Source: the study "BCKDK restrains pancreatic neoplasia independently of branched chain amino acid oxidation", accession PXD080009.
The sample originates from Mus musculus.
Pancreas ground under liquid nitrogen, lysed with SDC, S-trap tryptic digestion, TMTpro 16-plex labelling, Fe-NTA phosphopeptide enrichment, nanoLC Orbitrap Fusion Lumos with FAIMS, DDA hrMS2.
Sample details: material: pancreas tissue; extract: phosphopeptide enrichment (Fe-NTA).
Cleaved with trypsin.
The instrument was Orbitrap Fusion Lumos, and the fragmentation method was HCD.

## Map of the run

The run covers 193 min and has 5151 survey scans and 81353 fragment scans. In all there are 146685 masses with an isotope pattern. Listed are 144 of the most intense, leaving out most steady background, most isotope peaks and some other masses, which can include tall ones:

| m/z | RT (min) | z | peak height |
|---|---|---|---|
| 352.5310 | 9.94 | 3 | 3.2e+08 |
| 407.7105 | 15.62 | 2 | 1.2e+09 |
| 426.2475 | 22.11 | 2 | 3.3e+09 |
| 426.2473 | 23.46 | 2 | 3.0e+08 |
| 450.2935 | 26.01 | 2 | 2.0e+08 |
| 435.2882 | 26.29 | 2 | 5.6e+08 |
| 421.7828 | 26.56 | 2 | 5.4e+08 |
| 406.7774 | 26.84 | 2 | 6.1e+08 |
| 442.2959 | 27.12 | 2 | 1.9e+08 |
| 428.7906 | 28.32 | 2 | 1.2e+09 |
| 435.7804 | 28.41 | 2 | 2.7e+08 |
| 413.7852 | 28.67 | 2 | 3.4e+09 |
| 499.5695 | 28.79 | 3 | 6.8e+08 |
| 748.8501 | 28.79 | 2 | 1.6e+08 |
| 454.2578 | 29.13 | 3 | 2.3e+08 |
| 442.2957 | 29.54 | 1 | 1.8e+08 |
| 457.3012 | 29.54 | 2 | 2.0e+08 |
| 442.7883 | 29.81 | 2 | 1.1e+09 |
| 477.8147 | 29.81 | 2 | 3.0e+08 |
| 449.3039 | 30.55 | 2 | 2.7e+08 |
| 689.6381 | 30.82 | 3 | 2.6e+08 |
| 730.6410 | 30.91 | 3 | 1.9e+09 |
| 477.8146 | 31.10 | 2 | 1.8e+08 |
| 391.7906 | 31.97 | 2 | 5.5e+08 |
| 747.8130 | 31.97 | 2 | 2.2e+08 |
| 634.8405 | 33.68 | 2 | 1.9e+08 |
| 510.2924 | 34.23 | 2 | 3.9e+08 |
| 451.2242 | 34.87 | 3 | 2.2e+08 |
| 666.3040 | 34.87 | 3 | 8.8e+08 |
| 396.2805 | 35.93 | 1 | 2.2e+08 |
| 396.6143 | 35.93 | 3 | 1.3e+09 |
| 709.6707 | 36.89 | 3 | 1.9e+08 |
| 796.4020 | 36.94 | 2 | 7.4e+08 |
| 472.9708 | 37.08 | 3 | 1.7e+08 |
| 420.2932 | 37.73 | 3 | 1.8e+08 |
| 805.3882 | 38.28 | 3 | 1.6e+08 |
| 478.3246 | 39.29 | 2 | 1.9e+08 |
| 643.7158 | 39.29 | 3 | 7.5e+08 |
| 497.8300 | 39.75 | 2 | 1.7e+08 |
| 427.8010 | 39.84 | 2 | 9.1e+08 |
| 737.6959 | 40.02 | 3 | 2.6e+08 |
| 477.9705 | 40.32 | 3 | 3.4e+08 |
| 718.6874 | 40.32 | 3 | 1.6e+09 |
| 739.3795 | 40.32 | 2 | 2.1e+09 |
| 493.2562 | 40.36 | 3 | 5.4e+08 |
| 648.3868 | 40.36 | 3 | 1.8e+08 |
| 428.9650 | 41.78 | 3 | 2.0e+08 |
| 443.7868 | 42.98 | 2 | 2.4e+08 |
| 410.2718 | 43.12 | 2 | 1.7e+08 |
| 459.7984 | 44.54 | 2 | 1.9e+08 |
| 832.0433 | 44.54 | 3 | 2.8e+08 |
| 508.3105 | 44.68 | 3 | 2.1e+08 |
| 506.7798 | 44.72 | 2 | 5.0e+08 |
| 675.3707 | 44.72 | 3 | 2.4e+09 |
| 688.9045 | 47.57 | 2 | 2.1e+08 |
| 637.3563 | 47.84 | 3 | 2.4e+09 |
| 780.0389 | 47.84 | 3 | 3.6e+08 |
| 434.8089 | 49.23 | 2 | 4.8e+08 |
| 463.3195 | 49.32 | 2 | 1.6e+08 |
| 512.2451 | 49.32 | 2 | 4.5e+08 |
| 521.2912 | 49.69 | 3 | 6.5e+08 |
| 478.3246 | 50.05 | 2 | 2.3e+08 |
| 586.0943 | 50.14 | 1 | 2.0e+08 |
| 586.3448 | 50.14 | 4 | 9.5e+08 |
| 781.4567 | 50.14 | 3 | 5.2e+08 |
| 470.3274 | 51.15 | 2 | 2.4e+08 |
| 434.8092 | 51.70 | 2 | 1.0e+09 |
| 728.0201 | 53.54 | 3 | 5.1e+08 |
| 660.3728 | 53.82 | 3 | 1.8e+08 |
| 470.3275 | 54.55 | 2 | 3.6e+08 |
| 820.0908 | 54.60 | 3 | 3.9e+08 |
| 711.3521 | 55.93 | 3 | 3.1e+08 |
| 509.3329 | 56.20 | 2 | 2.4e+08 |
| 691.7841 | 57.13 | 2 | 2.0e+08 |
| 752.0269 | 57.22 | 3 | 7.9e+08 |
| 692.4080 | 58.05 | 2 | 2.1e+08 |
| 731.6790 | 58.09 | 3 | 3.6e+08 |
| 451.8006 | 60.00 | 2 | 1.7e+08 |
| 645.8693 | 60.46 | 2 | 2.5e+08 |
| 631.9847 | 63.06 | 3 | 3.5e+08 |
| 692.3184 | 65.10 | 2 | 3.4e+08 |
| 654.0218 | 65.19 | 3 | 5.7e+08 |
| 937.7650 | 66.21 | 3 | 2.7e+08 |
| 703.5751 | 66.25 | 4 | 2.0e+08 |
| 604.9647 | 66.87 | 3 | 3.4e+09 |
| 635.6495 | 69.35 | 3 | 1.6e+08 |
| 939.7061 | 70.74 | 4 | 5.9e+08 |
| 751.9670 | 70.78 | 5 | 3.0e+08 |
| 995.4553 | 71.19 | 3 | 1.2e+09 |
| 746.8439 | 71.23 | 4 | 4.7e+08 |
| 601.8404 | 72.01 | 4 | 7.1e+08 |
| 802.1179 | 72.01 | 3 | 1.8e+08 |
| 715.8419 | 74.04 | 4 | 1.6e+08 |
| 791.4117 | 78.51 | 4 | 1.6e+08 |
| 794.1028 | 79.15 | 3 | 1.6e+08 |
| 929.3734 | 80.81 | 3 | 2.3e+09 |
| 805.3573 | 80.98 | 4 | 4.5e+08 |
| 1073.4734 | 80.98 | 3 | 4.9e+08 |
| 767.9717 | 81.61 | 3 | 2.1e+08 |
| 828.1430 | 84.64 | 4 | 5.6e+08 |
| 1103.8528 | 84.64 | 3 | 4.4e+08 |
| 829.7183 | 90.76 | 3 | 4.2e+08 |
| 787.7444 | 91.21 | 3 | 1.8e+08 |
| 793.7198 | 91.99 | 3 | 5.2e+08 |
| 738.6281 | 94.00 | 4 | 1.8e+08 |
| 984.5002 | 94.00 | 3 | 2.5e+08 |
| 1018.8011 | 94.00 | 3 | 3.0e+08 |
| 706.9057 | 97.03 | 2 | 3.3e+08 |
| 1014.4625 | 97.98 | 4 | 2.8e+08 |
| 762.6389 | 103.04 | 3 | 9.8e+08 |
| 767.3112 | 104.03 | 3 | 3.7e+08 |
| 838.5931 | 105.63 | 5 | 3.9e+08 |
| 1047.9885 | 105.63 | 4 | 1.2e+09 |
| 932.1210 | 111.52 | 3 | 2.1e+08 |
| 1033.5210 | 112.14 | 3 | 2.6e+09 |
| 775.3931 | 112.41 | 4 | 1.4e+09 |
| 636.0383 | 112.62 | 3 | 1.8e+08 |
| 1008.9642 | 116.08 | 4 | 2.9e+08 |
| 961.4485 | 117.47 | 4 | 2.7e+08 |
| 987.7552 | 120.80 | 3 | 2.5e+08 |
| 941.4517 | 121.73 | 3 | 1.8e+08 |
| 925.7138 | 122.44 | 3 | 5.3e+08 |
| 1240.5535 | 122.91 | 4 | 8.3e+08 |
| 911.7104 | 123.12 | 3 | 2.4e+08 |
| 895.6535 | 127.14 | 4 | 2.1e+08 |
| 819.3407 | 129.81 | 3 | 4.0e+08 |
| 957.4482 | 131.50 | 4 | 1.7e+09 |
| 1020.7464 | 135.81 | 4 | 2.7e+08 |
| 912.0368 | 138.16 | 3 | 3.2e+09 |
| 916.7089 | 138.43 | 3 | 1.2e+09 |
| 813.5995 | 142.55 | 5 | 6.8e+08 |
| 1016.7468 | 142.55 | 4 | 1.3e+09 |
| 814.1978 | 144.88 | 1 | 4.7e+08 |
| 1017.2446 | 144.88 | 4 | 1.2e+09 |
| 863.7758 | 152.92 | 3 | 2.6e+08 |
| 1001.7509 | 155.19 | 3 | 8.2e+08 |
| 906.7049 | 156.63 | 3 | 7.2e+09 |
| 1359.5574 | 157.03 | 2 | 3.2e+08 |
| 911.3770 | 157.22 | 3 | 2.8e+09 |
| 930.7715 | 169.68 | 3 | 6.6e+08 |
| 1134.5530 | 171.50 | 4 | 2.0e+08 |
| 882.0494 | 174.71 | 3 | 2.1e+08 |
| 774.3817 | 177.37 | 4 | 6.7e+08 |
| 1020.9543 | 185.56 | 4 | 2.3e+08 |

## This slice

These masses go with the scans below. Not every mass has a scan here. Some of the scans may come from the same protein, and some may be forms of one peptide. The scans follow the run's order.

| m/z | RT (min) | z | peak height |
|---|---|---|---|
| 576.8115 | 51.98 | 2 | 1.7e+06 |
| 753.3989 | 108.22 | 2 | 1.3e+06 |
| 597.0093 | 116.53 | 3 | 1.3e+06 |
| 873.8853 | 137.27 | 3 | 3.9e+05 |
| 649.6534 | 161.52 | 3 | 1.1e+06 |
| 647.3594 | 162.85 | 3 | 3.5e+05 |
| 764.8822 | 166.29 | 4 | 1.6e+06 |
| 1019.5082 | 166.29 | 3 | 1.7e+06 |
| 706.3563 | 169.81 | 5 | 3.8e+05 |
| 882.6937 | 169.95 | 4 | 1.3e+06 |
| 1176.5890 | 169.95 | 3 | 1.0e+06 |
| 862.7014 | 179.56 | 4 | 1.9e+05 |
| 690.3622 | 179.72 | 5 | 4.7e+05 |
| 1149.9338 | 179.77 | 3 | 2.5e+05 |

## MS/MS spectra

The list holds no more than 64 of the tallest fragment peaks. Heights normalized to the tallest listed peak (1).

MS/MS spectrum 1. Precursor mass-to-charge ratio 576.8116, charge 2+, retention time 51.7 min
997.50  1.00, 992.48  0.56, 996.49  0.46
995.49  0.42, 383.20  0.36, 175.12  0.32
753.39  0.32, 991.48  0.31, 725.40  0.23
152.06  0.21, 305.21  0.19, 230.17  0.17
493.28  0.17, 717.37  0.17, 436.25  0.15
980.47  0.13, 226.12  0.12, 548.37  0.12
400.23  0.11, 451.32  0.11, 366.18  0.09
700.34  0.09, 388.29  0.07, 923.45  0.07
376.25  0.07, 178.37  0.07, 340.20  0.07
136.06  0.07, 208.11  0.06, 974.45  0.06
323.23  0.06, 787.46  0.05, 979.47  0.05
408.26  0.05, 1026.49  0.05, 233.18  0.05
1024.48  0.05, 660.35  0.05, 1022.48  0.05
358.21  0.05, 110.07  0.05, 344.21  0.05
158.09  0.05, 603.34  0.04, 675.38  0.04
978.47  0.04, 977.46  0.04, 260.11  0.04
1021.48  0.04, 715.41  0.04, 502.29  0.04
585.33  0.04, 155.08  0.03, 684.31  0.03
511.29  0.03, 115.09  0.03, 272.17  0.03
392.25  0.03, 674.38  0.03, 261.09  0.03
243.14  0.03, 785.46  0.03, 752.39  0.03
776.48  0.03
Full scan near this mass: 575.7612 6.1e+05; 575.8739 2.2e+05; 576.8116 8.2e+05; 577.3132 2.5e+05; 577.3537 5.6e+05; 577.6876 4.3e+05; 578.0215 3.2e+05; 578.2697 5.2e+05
Best match: (+304.21)-MGPYPQR (highly likely)
Protein: Hypoxia up-regulated protein 1 (Hyou1, Q9JKR6)
Annotated peaks: y1 (175.12); y3 (400.23); y5 (660.35); y6 (717.37); b1 (436.25); b2 (493.28); b4 (753.39); y1-NH3 (158.09); y3-NH3 (383.20); y6-NH3 (700.34); a1 (408.26); a4 (725.40); tag ion (305.21)

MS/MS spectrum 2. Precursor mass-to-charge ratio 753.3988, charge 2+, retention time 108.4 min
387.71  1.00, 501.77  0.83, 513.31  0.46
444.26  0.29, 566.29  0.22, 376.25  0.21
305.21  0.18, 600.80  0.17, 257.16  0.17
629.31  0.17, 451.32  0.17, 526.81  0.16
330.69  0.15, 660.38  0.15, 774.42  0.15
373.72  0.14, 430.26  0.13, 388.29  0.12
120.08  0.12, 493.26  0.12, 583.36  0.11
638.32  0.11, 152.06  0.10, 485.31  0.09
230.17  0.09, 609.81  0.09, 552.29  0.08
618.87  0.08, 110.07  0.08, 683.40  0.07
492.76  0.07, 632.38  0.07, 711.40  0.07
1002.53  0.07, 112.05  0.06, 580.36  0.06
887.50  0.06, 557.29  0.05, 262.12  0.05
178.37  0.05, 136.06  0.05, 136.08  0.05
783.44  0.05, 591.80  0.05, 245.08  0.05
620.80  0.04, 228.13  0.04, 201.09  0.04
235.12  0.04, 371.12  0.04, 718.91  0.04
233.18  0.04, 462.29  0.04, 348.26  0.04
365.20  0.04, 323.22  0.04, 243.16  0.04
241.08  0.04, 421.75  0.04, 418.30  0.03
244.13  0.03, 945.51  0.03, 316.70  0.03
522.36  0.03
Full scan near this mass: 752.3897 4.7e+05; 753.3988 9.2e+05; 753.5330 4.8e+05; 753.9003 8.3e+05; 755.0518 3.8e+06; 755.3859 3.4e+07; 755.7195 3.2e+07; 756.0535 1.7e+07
Best match: (+304.21)-AHFNLDESGVL (almost certain)
Protein: Hypoxia up-regulated protein 1 (Hyou1, Q9JKR6)
Annotated peaks: b1 (376.25); b2 (513.31); b3 (660.38); b4 (774.42); b5 (887.50); b5++ (444.26); b6 (1002.53); b6++ (501.77); b7++ (566.29); b8++ (609.81); b9++ (638.32); b6-H2O++ (492.76); b6-NH3++ (493.26); b7-H2O++ (557.29); b8-H2O++ (600.80); b9-H2O++ (629.31); a1 (348.26); a2 (485.31); a3 (632.38); int NL (228.13); int SGV (244.13); int DE (245.08); int FN (262.12); imm(H) (110.07); imm(F) (120.08); tag ion (305.21)

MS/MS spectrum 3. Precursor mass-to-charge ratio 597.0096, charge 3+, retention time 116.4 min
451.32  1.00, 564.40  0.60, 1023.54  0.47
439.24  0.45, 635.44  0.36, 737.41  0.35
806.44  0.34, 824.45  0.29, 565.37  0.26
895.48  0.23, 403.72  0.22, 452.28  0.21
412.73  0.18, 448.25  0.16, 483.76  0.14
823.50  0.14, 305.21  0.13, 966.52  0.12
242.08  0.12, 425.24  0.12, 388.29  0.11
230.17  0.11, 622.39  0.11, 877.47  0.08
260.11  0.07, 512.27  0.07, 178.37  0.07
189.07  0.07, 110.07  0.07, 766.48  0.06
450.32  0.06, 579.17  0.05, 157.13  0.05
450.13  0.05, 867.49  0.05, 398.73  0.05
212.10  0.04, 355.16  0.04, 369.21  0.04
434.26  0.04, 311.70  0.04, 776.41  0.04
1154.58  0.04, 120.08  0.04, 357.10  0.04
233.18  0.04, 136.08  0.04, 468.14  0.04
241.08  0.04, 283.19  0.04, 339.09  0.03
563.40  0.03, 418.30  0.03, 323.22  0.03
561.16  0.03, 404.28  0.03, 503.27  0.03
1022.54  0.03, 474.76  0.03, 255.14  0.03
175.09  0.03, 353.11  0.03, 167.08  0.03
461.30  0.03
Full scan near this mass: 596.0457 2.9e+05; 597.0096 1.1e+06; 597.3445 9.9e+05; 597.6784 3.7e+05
Best match: (+304.21)-FLGDSAAGMAIK(+304.21) (almost certain)
Protein: Hypoxia up-regulated protein 1 (Hyou1, Q9JKR6)
Annotated peaks: y1 (451.32); y2 (564.40); y3 (635.44); y4 (766.48); y5 (823.50); b1 (452.28); b2 (565.37); b3 (622.39); b4 (737.41); b5 (824.45); b6 (895.48); b7 (966.52); b8 (1023.54); b9 (1154.58); b5-H2O (806.44); b6-H2O (877.47); a6 (867.49); int GM (189.07); int AGM (260.11); imm(F) (120.08); tag ion (305.21)

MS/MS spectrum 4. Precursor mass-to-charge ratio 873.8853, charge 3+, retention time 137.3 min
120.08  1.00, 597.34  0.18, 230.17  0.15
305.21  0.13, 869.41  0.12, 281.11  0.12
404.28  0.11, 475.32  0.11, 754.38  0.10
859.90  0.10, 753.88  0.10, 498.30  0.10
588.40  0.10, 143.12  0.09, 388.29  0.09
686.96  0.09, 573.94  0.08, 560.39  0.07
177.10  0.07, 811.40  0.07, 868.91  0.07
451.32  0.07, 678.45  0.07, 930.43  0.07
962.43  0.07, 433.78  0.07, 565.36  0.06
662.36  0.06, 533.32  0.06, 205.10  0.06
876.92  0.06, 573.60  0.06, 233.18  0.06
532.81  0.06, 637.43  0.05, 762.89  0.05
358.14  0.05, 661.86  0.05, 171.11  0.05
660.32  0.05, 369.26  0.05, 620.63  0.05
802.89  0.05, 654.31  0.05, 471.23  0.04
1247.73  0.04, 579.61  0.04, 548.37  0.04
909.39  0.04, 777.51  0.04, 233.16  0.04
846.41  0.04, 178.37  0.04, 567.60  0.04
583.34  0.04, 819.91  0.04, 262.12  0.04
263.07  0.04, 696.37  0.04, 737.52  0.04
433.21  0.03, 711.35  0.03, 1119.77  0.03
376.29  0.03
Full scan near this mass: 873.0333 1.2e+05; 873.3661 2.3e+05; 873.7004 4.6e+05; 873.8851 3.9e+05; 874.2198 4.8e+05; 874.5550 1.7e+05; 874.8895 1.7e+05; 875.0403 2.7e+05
Best match: (+304.21)-VAIVK(+304.21)PGVPMEIVLNK(+304.21) (almost certain)
Protein: Hypoxia up-regulated protein 1 (Hyou1, Q9JKR6)
Annotated peaks: y1 (451.32); y2 (565.36); y3 (678.45); y4 (777.51); y8 (1247.73); b1 (404.28); b2 (475.32); b3 (588.40); b5 (1119.77); b5++ (560.39); b7++ (637.43); b8++ (686.96); a1 (376.29); tag ion (305.21)

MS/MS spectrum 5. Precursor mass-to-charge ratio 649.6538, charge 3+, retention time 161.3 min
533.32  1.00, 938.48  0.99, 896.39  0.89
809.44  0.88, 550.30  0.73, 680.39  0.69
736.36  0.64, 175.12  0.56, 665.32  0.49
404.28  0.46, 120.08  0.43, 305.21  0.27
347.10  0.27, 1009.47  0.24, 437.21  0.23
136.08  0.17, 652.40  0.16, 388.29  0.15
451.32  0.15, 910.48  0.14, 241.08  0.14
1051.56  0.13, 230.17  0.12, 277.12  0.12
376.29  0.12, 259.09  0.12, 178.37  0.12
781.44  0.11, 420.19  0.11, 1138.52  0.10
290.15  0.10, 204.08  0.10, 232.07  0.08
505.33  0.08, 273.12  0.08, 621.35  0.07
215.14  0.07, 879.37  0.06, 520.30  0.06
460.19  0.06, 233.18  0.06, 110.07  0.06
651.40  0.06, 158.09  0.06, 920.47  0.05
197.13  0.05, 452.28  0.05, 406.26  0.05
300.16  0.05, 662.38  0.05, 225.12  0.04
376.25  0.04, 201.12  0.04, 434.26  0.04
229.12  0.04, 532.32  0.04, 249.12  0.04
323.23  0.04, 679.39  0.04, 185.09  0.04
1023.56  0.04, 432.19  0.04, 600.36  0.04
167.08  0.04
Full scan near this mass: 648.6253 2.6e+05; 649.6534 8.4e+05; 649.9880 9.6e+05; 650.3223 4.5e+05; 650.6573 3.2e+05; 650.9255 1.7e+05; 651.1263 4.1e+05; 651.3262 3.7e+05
Best match: (+304.21)-VEFEELC(+57.02)ADLFDR (almost certain)
Protein: Hypoxia up-regulated protein 1 (Hyou1, Q9JKR6)
Annotated peaks: y1 (175.12); y2 (290.15); y3 (437.21); y4 (550.30); y5 (665.32); y6 (736.36); y7 (896.39); y8 (1009.47); y9 (1138.52); b1 (404.28); b2 (533.32); b3 (680.39); b4 (809.44); b5 (938.48); b6 (1051.56); y1-NH3 (158.09); y2-NH3 (273.12); y3-NH3 (420.19); y7-NH3 (879.37); b3-H2O (662.38); b5-H2O (920.47); a1 (376.29); a2 (505.33); a3 (652.40); a4 (781.44); a5 (910.48); a6 (1023.56); int DL-CO (201.12); int C(+57.02)A-CO (204.08); int DL (229.12); int C(+57.02)A (232.07); int EE-H2O (241.08); int EF-CO (249.12); int EE (259.09); int EF (277.12); int ADL (300.16); int C(+57.02)AD (347.10); int LC(+57.02)AD (460.19); imm(F) (120.08); tag ion (305.21)

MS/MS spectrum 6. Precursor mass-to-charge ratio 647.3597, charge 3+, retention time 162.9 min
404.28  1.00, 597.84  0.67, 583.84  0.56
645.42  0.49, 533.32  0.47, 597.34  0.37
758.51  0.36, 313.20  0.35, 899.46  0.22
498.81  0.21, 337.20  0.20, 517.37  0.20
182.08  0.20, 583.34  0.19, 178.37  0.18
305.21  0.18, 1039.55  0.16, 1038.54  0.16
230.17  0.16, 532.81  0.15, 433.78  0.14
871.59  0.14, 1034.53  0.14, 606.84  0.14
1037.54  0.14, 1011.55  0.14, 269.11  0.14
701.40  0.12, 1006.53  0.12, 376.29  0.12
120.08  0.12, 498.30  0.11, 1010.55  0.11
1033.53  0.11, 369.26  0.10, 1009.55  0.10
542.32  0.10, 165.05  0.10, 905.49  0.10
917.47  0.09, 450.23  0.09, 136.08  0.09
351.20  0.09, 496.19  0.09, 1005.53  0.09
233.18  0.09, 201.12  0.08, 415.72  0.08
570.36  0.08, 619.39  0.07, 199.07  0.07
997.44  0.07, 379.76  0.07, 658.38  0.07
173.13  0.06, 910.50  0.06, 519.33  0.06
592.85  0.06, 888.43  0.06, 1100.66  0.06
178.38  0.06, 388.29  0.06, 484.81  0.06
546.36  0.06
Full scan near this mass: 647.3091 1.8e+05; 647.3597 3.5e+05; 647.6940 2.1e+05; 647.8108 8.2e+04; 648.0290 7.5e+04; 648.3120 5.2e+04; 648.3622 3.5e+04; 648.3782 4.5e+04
Best match: (+304.21)-VLQLINDNTATALSY (almost certain)
Protein: Hypoxia up-regulated protein 1 (Hyou1, Q9JKR6)
Annotated peaks: y1 (182.08); y2 (269.11); b1 (404.28); b2 (517.37); b3 (645.42); b4 (758.51); b5 (871.59); b7 (1100.66); a1 (376.29); imm(Y) (136.08); tag ion (305.21)

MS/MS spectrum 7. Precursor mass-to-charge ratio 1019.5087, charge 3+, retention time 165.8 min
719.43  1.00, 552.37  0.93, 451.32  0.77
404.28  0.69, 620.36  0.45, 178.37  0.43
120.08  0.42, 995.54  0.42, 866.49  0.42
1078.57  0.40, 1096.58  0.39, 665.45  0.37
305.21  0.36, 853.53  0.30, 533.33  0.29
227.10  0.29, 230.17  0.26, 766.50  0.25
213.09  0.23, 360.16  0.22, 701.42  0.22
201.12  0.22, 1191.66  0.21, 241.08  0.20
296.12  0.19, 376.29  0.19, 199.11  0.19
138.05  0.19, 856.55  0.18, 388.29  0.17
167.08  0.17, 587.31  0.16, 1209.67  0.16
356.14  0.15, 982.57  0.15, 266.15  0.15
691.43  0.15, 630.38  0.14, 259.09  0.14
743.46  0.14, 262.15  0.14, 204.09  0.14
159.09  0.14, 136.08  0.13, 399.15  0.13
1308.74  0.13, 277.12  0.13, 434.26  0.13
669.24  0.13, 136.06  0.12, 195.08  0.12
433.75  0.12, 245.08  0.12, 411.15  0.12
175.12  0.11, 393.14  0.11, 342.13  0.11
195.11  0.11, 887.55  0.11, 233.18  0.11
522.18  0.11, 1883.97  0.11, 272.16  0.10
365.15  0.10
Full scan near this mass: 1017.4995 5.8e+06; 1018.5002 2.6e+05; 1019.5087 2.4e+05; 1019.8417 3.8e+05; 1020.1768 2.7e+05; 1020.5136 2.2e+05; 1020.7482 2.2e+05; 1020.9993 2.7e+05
Best match: (+304.21)-VESVFETLVEDS(+79.97)PEEESTLTK(+304.21) (almost certain)
Protein: Hypoxia up-regulated protein 1 (Hyou1, Q9JKR6)
Annotated peaks: y1 (451.32); y2 (552.37); y3 (665.45); y4 (766.50); y5 (853.53); y6 (982.57); b1 (404.28); b2 (533.33); b3 (620.36); b4 (719.43); b5 (866.49); b6 (995.54); b7 (1096.58); b8 (1209.67); b9 (1308.74); b4-H2O (701.42); b7-H2O (1078.57); b8-H2O (1191.66); a1 (376.29); a4 (691.43); int PE-CO (199.11); int PE (227.10); int EE-H2O (241.08); int ED (245.08); int EE (259.09); int FE (277.12); int PEE (356.14); imm(F) (120.08); tag ion (305.21)

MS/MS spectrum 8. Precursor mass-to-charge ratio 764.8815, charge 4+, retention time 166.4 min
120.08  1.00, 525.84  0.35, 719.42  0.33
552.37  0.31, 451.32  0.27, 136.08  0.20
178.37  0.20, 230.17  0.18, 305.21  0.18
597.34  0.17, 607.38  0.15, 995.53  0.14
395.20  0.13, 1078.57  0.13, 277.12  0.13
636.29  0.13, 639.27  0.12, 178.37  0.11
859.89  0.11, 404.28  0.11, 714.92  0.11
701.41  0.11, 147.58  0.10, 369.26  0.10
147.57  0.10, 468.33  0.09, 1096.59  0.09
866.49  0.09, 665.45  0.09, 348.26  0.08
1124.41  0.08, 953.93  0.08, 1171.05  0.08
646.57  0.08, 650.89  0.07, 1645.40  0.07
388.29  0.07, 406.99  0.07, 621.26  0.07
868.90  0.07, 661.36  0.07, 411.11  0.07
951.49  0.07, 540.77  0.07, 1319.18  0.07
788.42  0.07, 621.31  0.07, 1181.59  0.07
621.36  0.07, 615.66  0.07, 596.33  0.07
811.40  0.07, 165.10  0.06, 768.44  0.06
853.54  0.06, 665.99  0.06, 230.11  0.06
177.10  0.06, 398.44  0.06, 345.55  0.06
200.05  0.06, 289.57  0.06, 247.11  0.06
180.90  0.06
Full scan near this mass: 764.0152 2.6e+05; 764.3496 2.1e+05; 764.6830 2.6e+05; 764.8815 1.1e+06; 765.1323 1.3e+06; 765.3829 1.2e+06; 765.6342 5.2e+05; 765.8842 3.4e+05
The same neutral mass as scan 7, in a different charge state. Recurring here: that scan's b1, b4, b5, b6, b7, y1, y2 and y3.
Best match: (+304.21)-VESVFETLVEDS(+79.97)PEEESTLTK(+304.21) (more likely than not); alternatively (+304.21)-VESVFET(+79.97)LVEDSPEEESTLTK(+304.21) (less likely)
Protein: Hypoxia up-regulated protein 1 (Hyou1, Q9JKR6)
Annotated peaks under the best match: y1 (451.32); y2 (552.37); y3 (665.45); b1 (404.28); b4 (719.42); b5 (866.49); b6 (995.53); b7 (1096.59); b4-H2O (701.41); b7-H2O (1078.57); imm(F) (120.08); tag ion (305.21)

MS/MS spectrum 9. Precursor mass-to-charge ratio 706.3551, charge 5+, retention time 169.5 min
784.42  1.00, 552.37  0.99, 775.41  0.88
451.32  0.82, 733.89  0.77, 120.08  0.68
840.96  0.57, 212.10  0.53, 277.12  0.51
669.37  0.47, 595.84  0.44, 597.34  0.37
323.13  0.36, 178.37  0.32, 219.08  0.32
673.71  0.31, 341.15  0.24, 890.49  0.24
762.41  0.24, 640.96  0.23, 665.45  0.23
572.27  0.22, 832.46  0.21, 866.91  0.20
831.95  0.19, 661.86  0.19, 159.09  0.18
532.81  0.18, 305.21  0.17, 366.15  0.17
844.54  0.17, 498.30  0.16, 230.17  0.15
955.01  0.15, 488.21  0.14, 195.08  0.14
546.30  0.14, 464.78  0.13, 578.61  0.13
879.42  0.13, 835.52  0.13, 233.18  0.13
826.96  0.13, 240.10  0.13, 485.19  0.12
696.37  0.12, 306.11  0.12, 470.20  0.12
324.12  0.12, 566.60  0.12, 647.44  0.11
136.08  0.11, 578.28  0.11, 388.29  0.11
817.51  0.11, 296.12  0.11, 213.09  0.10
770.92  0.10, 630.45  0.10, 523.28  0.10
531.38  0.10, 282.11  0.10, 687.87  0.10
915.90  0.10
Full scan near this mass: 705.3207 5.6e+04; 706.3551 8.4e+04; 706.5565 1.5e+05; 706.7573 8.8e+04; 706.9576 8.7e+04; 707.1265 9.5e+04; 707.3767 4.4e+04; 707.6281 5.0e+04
Relative to scan 7, this peptide measures about 471.23 Da heavier. The peaks in common include that scan's y1, y2 and y3.
Best match: (+304.21)-SLDRVESVFETLVEDSPEEES(+79.97)TLTK(+304.21) (about even); alternatively (+304.21)-SLDRVESVFETLVEDSPEEEST(+79.97)LTK(+304.21) (less likely); alternatively (+304.21)-SLDRVESVFETLVEDS(+79.97)PEEESTLTK(+304.21) (less likely)
Protein: Hypoxia up-regulated protein 1 (Hyou1, Q9JKR6)
Annotated peaks under the best match: y1 (451.32); y2 (552.37); y3 (665.45); b7++ (546.30); b8++ (595.84); b9++ (669.37); b10++ (733.89); b11++ (784.42); b12++ (840.96); b13++ (890.49); b14++ (955.01); y3-H2O (647.44); y5-H3PO4 (835.52); b11-H2O++ (775.41); b12-H2O++ (831.95); int FE (277.12); int PEEE (485.19); imm(F) (120.08); tag ion (305.21); b12-H2O++ isotope (832.46)

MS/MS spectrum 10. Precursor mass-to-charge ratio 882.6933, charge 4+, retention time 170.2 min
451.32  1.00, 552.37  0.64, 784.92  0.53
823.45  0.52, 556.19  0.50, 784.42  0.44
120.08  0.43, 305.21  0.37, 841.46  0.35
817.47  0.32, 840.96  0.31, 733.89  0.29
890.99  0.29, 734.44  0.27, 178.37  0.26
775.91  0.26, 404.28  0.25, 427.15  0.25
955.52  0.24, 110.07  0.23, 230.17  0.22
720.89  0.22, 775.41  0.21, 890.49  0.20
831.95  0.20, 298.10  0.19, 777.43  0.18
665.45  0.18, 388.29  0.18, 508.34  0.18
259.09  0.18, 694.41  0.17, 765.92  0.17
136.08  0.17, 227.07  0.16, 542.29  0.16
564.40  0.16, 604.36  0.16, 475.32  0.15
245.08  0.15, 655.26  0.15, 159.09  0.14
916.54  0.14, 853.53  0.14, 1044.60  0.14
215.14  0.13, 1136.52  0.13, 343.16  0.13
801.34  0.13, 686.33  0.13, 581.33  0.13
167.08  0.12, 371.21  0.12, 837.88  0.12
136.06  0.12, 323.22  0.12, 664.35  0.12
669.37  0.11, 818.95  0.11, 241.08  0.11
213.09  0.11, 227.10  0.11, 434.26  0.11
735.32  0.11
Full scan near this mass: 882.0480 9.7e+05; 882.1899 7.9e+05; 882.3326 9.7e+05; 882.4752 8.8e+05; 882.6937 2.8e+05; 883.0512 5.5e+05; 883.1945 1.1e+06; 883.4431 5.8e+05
Against scan 7, this peptide measures about 471.24 Da heavier. Recurring here: scan 7's y1, y2, y3 and y5.
Best match: (+304.21)-SLDRVESVFETLVEDS(+79.97)PEEESTLTK(+304.21) (highly likely)
Protein: Hypoxia up-regulated protein 1 (Hyou1, Q9JKR6)
Annotated peaks: y1 (451.32); y2 (552.37); y3 (665.45); y5 (853.53); b9++ (669.37); b10++ (733.89); b11++ (784.42); b12++ (840.96); b13++ (890.49); b11-H2O++ (775.41); b12-H2O++ (831.95); imm(F) (120.08); tag ion (305.21); b11-H2O++ isotope (775.91); b11++ isotope (784.92); b12++ isotope (841.46); b13++ isotope (890.99)

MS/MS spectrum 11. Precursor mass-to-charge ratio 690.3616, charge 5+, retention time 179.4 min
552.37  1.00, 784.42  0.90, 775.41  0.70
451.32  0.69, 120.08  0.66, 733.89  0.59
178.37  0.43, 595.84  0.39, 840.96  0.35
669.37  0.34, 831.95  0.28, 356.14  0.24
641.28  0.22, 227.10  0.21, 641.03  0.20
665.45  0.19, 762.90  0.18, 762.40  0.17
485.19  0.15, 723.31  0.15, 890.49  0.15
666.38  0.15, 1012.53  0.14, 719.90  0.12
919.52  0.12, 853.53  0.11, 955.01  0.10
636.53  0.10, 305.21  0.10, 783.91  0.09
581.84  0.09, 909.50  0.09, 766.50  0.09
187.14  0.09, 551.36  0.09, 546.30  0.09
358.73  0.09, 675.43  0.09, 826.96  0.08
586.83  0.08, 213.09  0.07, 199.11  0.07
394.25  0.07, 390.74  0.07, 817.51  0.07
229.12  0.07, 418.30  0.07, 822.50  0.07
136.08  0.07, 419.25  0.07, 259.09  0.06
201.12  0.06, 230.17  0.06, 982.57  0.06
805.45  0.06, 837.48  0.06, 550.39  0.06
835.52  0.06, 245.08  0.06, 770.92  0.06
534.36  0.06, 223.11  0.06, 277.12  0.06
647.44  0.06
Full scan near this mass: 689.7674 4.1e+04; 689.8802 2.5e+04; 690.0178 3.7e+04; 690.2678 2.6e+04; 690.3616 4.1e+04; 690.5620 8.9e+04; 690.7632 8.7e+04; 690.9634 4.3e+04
Compared with scan 10, this peptide measures about 79.97 Da lighter. Recurring here: scan 10's b10++, b11++, b12++, b13++, y1, y2, y3 and y5.
Best match: (+304.21)-SLDRVESVFETLVEDSPEEESTLTK(+304.21) (almost certain)
Protein: Hypoxia up-regulated protein 1 (Hyou1, Q9JKR6)
Annotated peaks: y1 (451.32); y2 (552.37); y3 (665.45); y4 (766.50); y5 (853.53); y6 (982.57); b7++ (546.30); b8++ (595.84); b9++ (669.37); b10++ (733.89); b11++ (784.42); b12++ (840.96); b13++ (890.49); b14++ (955.01); b15++ (1012.53); y2-H2O (534.36); y3-H2O (647.44); y5-H2O (835.52); b8-H2O++ (586.83); b11-H2O++ (775.41); b12-H2O++ (831.95); int PE-CO (199.11); int LD-CO (201.12); int PE (227.10); int LD (229.12); int ED (245.08); int EE (259.09); int FE (277.12); int PEE (356.14); int PEEE (485.19); imm(F) (120.08); tag ion (305.21)

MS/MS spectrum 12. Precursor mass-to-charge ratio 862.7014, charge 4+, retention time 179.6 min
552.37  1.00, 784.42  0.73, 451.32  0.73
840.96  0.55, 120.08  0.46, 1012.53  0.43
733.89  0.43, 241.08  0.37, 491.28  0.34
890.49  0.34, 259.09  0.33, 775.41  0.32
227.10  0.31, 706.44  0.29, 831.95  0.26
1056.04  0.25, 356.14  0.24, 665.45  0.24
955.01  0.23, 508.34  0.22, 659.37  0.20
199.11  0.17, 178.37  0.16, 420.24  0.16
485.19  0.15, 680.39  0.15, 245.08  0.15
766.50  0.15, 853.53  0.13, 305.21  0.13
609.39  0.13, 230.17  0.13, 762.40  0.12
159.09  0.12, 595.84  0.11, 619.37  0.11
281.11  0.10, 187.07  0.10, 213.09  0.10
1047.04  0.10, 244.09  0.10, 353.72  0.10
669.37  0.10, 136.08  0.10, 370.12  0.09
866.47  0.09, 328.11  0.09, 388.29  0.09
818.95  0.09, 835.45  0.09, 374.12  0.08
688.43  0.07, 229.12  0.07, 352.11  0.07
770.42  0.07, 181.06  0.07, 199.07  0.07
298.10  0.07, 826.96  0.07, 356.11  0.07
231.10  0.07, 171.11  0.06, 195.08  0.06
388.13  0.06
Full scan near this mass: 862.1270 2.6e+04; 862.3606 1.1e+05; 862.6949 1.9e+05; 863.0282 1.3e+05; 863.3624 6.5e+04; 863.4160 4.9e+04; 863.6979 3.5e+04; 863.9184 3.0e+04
The same neutral mass as scan 11, at another charge and at about the same time. The peaks in common include scan 11's b13++, b14++, b15++, y1, y2, y3, y4 and y5.
Best match: (+304.21)-SLDRVESVFETLVEDSPEEESTLTK(+304.21) (almost certain)
Protein: Hypoxia up-regulated protein 1 (Hyou1, Q9JKR6)
Annotated peaks: y1 (451.32); y2 (552.37); y3 (665.45); y4 (766.50); y5 (853.53); b8++ (595.84); b9++ (669.37); b10++ (733.89); b11++ (784.42); b12++ (840.96); b13++ (890.49); b14++ (955.01); b15++ (1012.53); b16++ (1056.04); b11-H2O++ (775.41); b12-H2O++ (831.95); b16-H2O++ (1047.04); int PE-CO (199.11); int ET-H2O (213.09); int PE (227.10); int LD (229.12); int ET (231.10); int EE-H2O (241.08); int ED (245.08); int EE (259.09); int PEE (356.14); int EEE-H2O (370.12); int EEE (388.13); int PEEE (485.19); imm(F) (120.08); tag ion (305.21)

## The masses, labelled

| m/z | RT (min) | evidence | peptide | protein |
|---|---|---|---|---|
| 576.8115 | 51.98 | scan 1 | (+304.21)-MGPYPQR | Hyou1 |
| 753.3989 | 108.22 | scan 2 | (+304.21)-AHFNLDESGVL | Hyou1 |
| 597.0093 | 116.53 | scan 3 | (+304.21)-FLGDSAAGMAIK(+304.21) | Hyou1 |
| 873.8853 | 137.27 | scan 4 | (+304.21)-VAIVK(+304.21)PGVPMEIVLNK(+304.21) | Hyou1 |
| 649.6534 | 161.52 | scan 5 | (+304.21)-VEFEELC(+57.02)ADLFDR | Hyou1 |
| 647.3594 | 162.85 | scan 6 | (+304.21)-VLQLINDNTATALSY | Hyou1 |
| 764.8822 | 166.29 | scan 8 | (+304.21)-VESVFETLVEDS(+79.97)PEEESTLTK(+304.21) (site uncertain) | Hyou1 |
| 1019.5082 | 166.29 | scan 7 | (+304.21)-VESVFETLVEDS(+79.97)PEEESTLTK(+304.21) | Hyou1 |
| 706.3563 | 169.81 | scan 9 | (+304.21)-SLDRVESVFETLVEDSPEEES(+79.97)TLTK(+304.21) (site uncertain) | Hyou1 |
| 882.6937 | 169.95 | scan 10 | (+304.21)-SLDRVESVFETLVEDS(+79.97)PEEESTLTK(+304.21) | Hyou1 |
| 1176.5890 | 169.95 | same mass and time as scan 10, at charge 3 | (+304.21)-SLDRVESVFETLVEDS(+79.97)PEEESTLTK(+304.21) | Hyou1 |
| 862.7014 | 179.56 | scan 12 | (+304.21)-SLDRVESVFETLVEDSPEEESTLTK(+304.21) | Hyou1 |
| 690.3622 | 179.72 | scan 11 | (+304.21)-SLDRVESVFETLVEDSPEEESTLTK(+304.21) | Hyou1 |
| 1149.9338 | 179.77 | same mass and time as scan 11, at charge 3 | (+304.21)-SLDRVESVFETLVEDSPEEESTLTK(+304.21) | Hyou1 |

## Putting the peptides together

- Scans 1, 2, 3, 4, 5, 6, 7, 8, 9, 10, 11 and 12: 8 peptides of Hypoxia up-regulated protein 1 (Hyou1, Q9JKR6). These scans cover residues 47-62, 80-91, 199-213, 346-358, 473-479 and 541-576 of its 999 residues.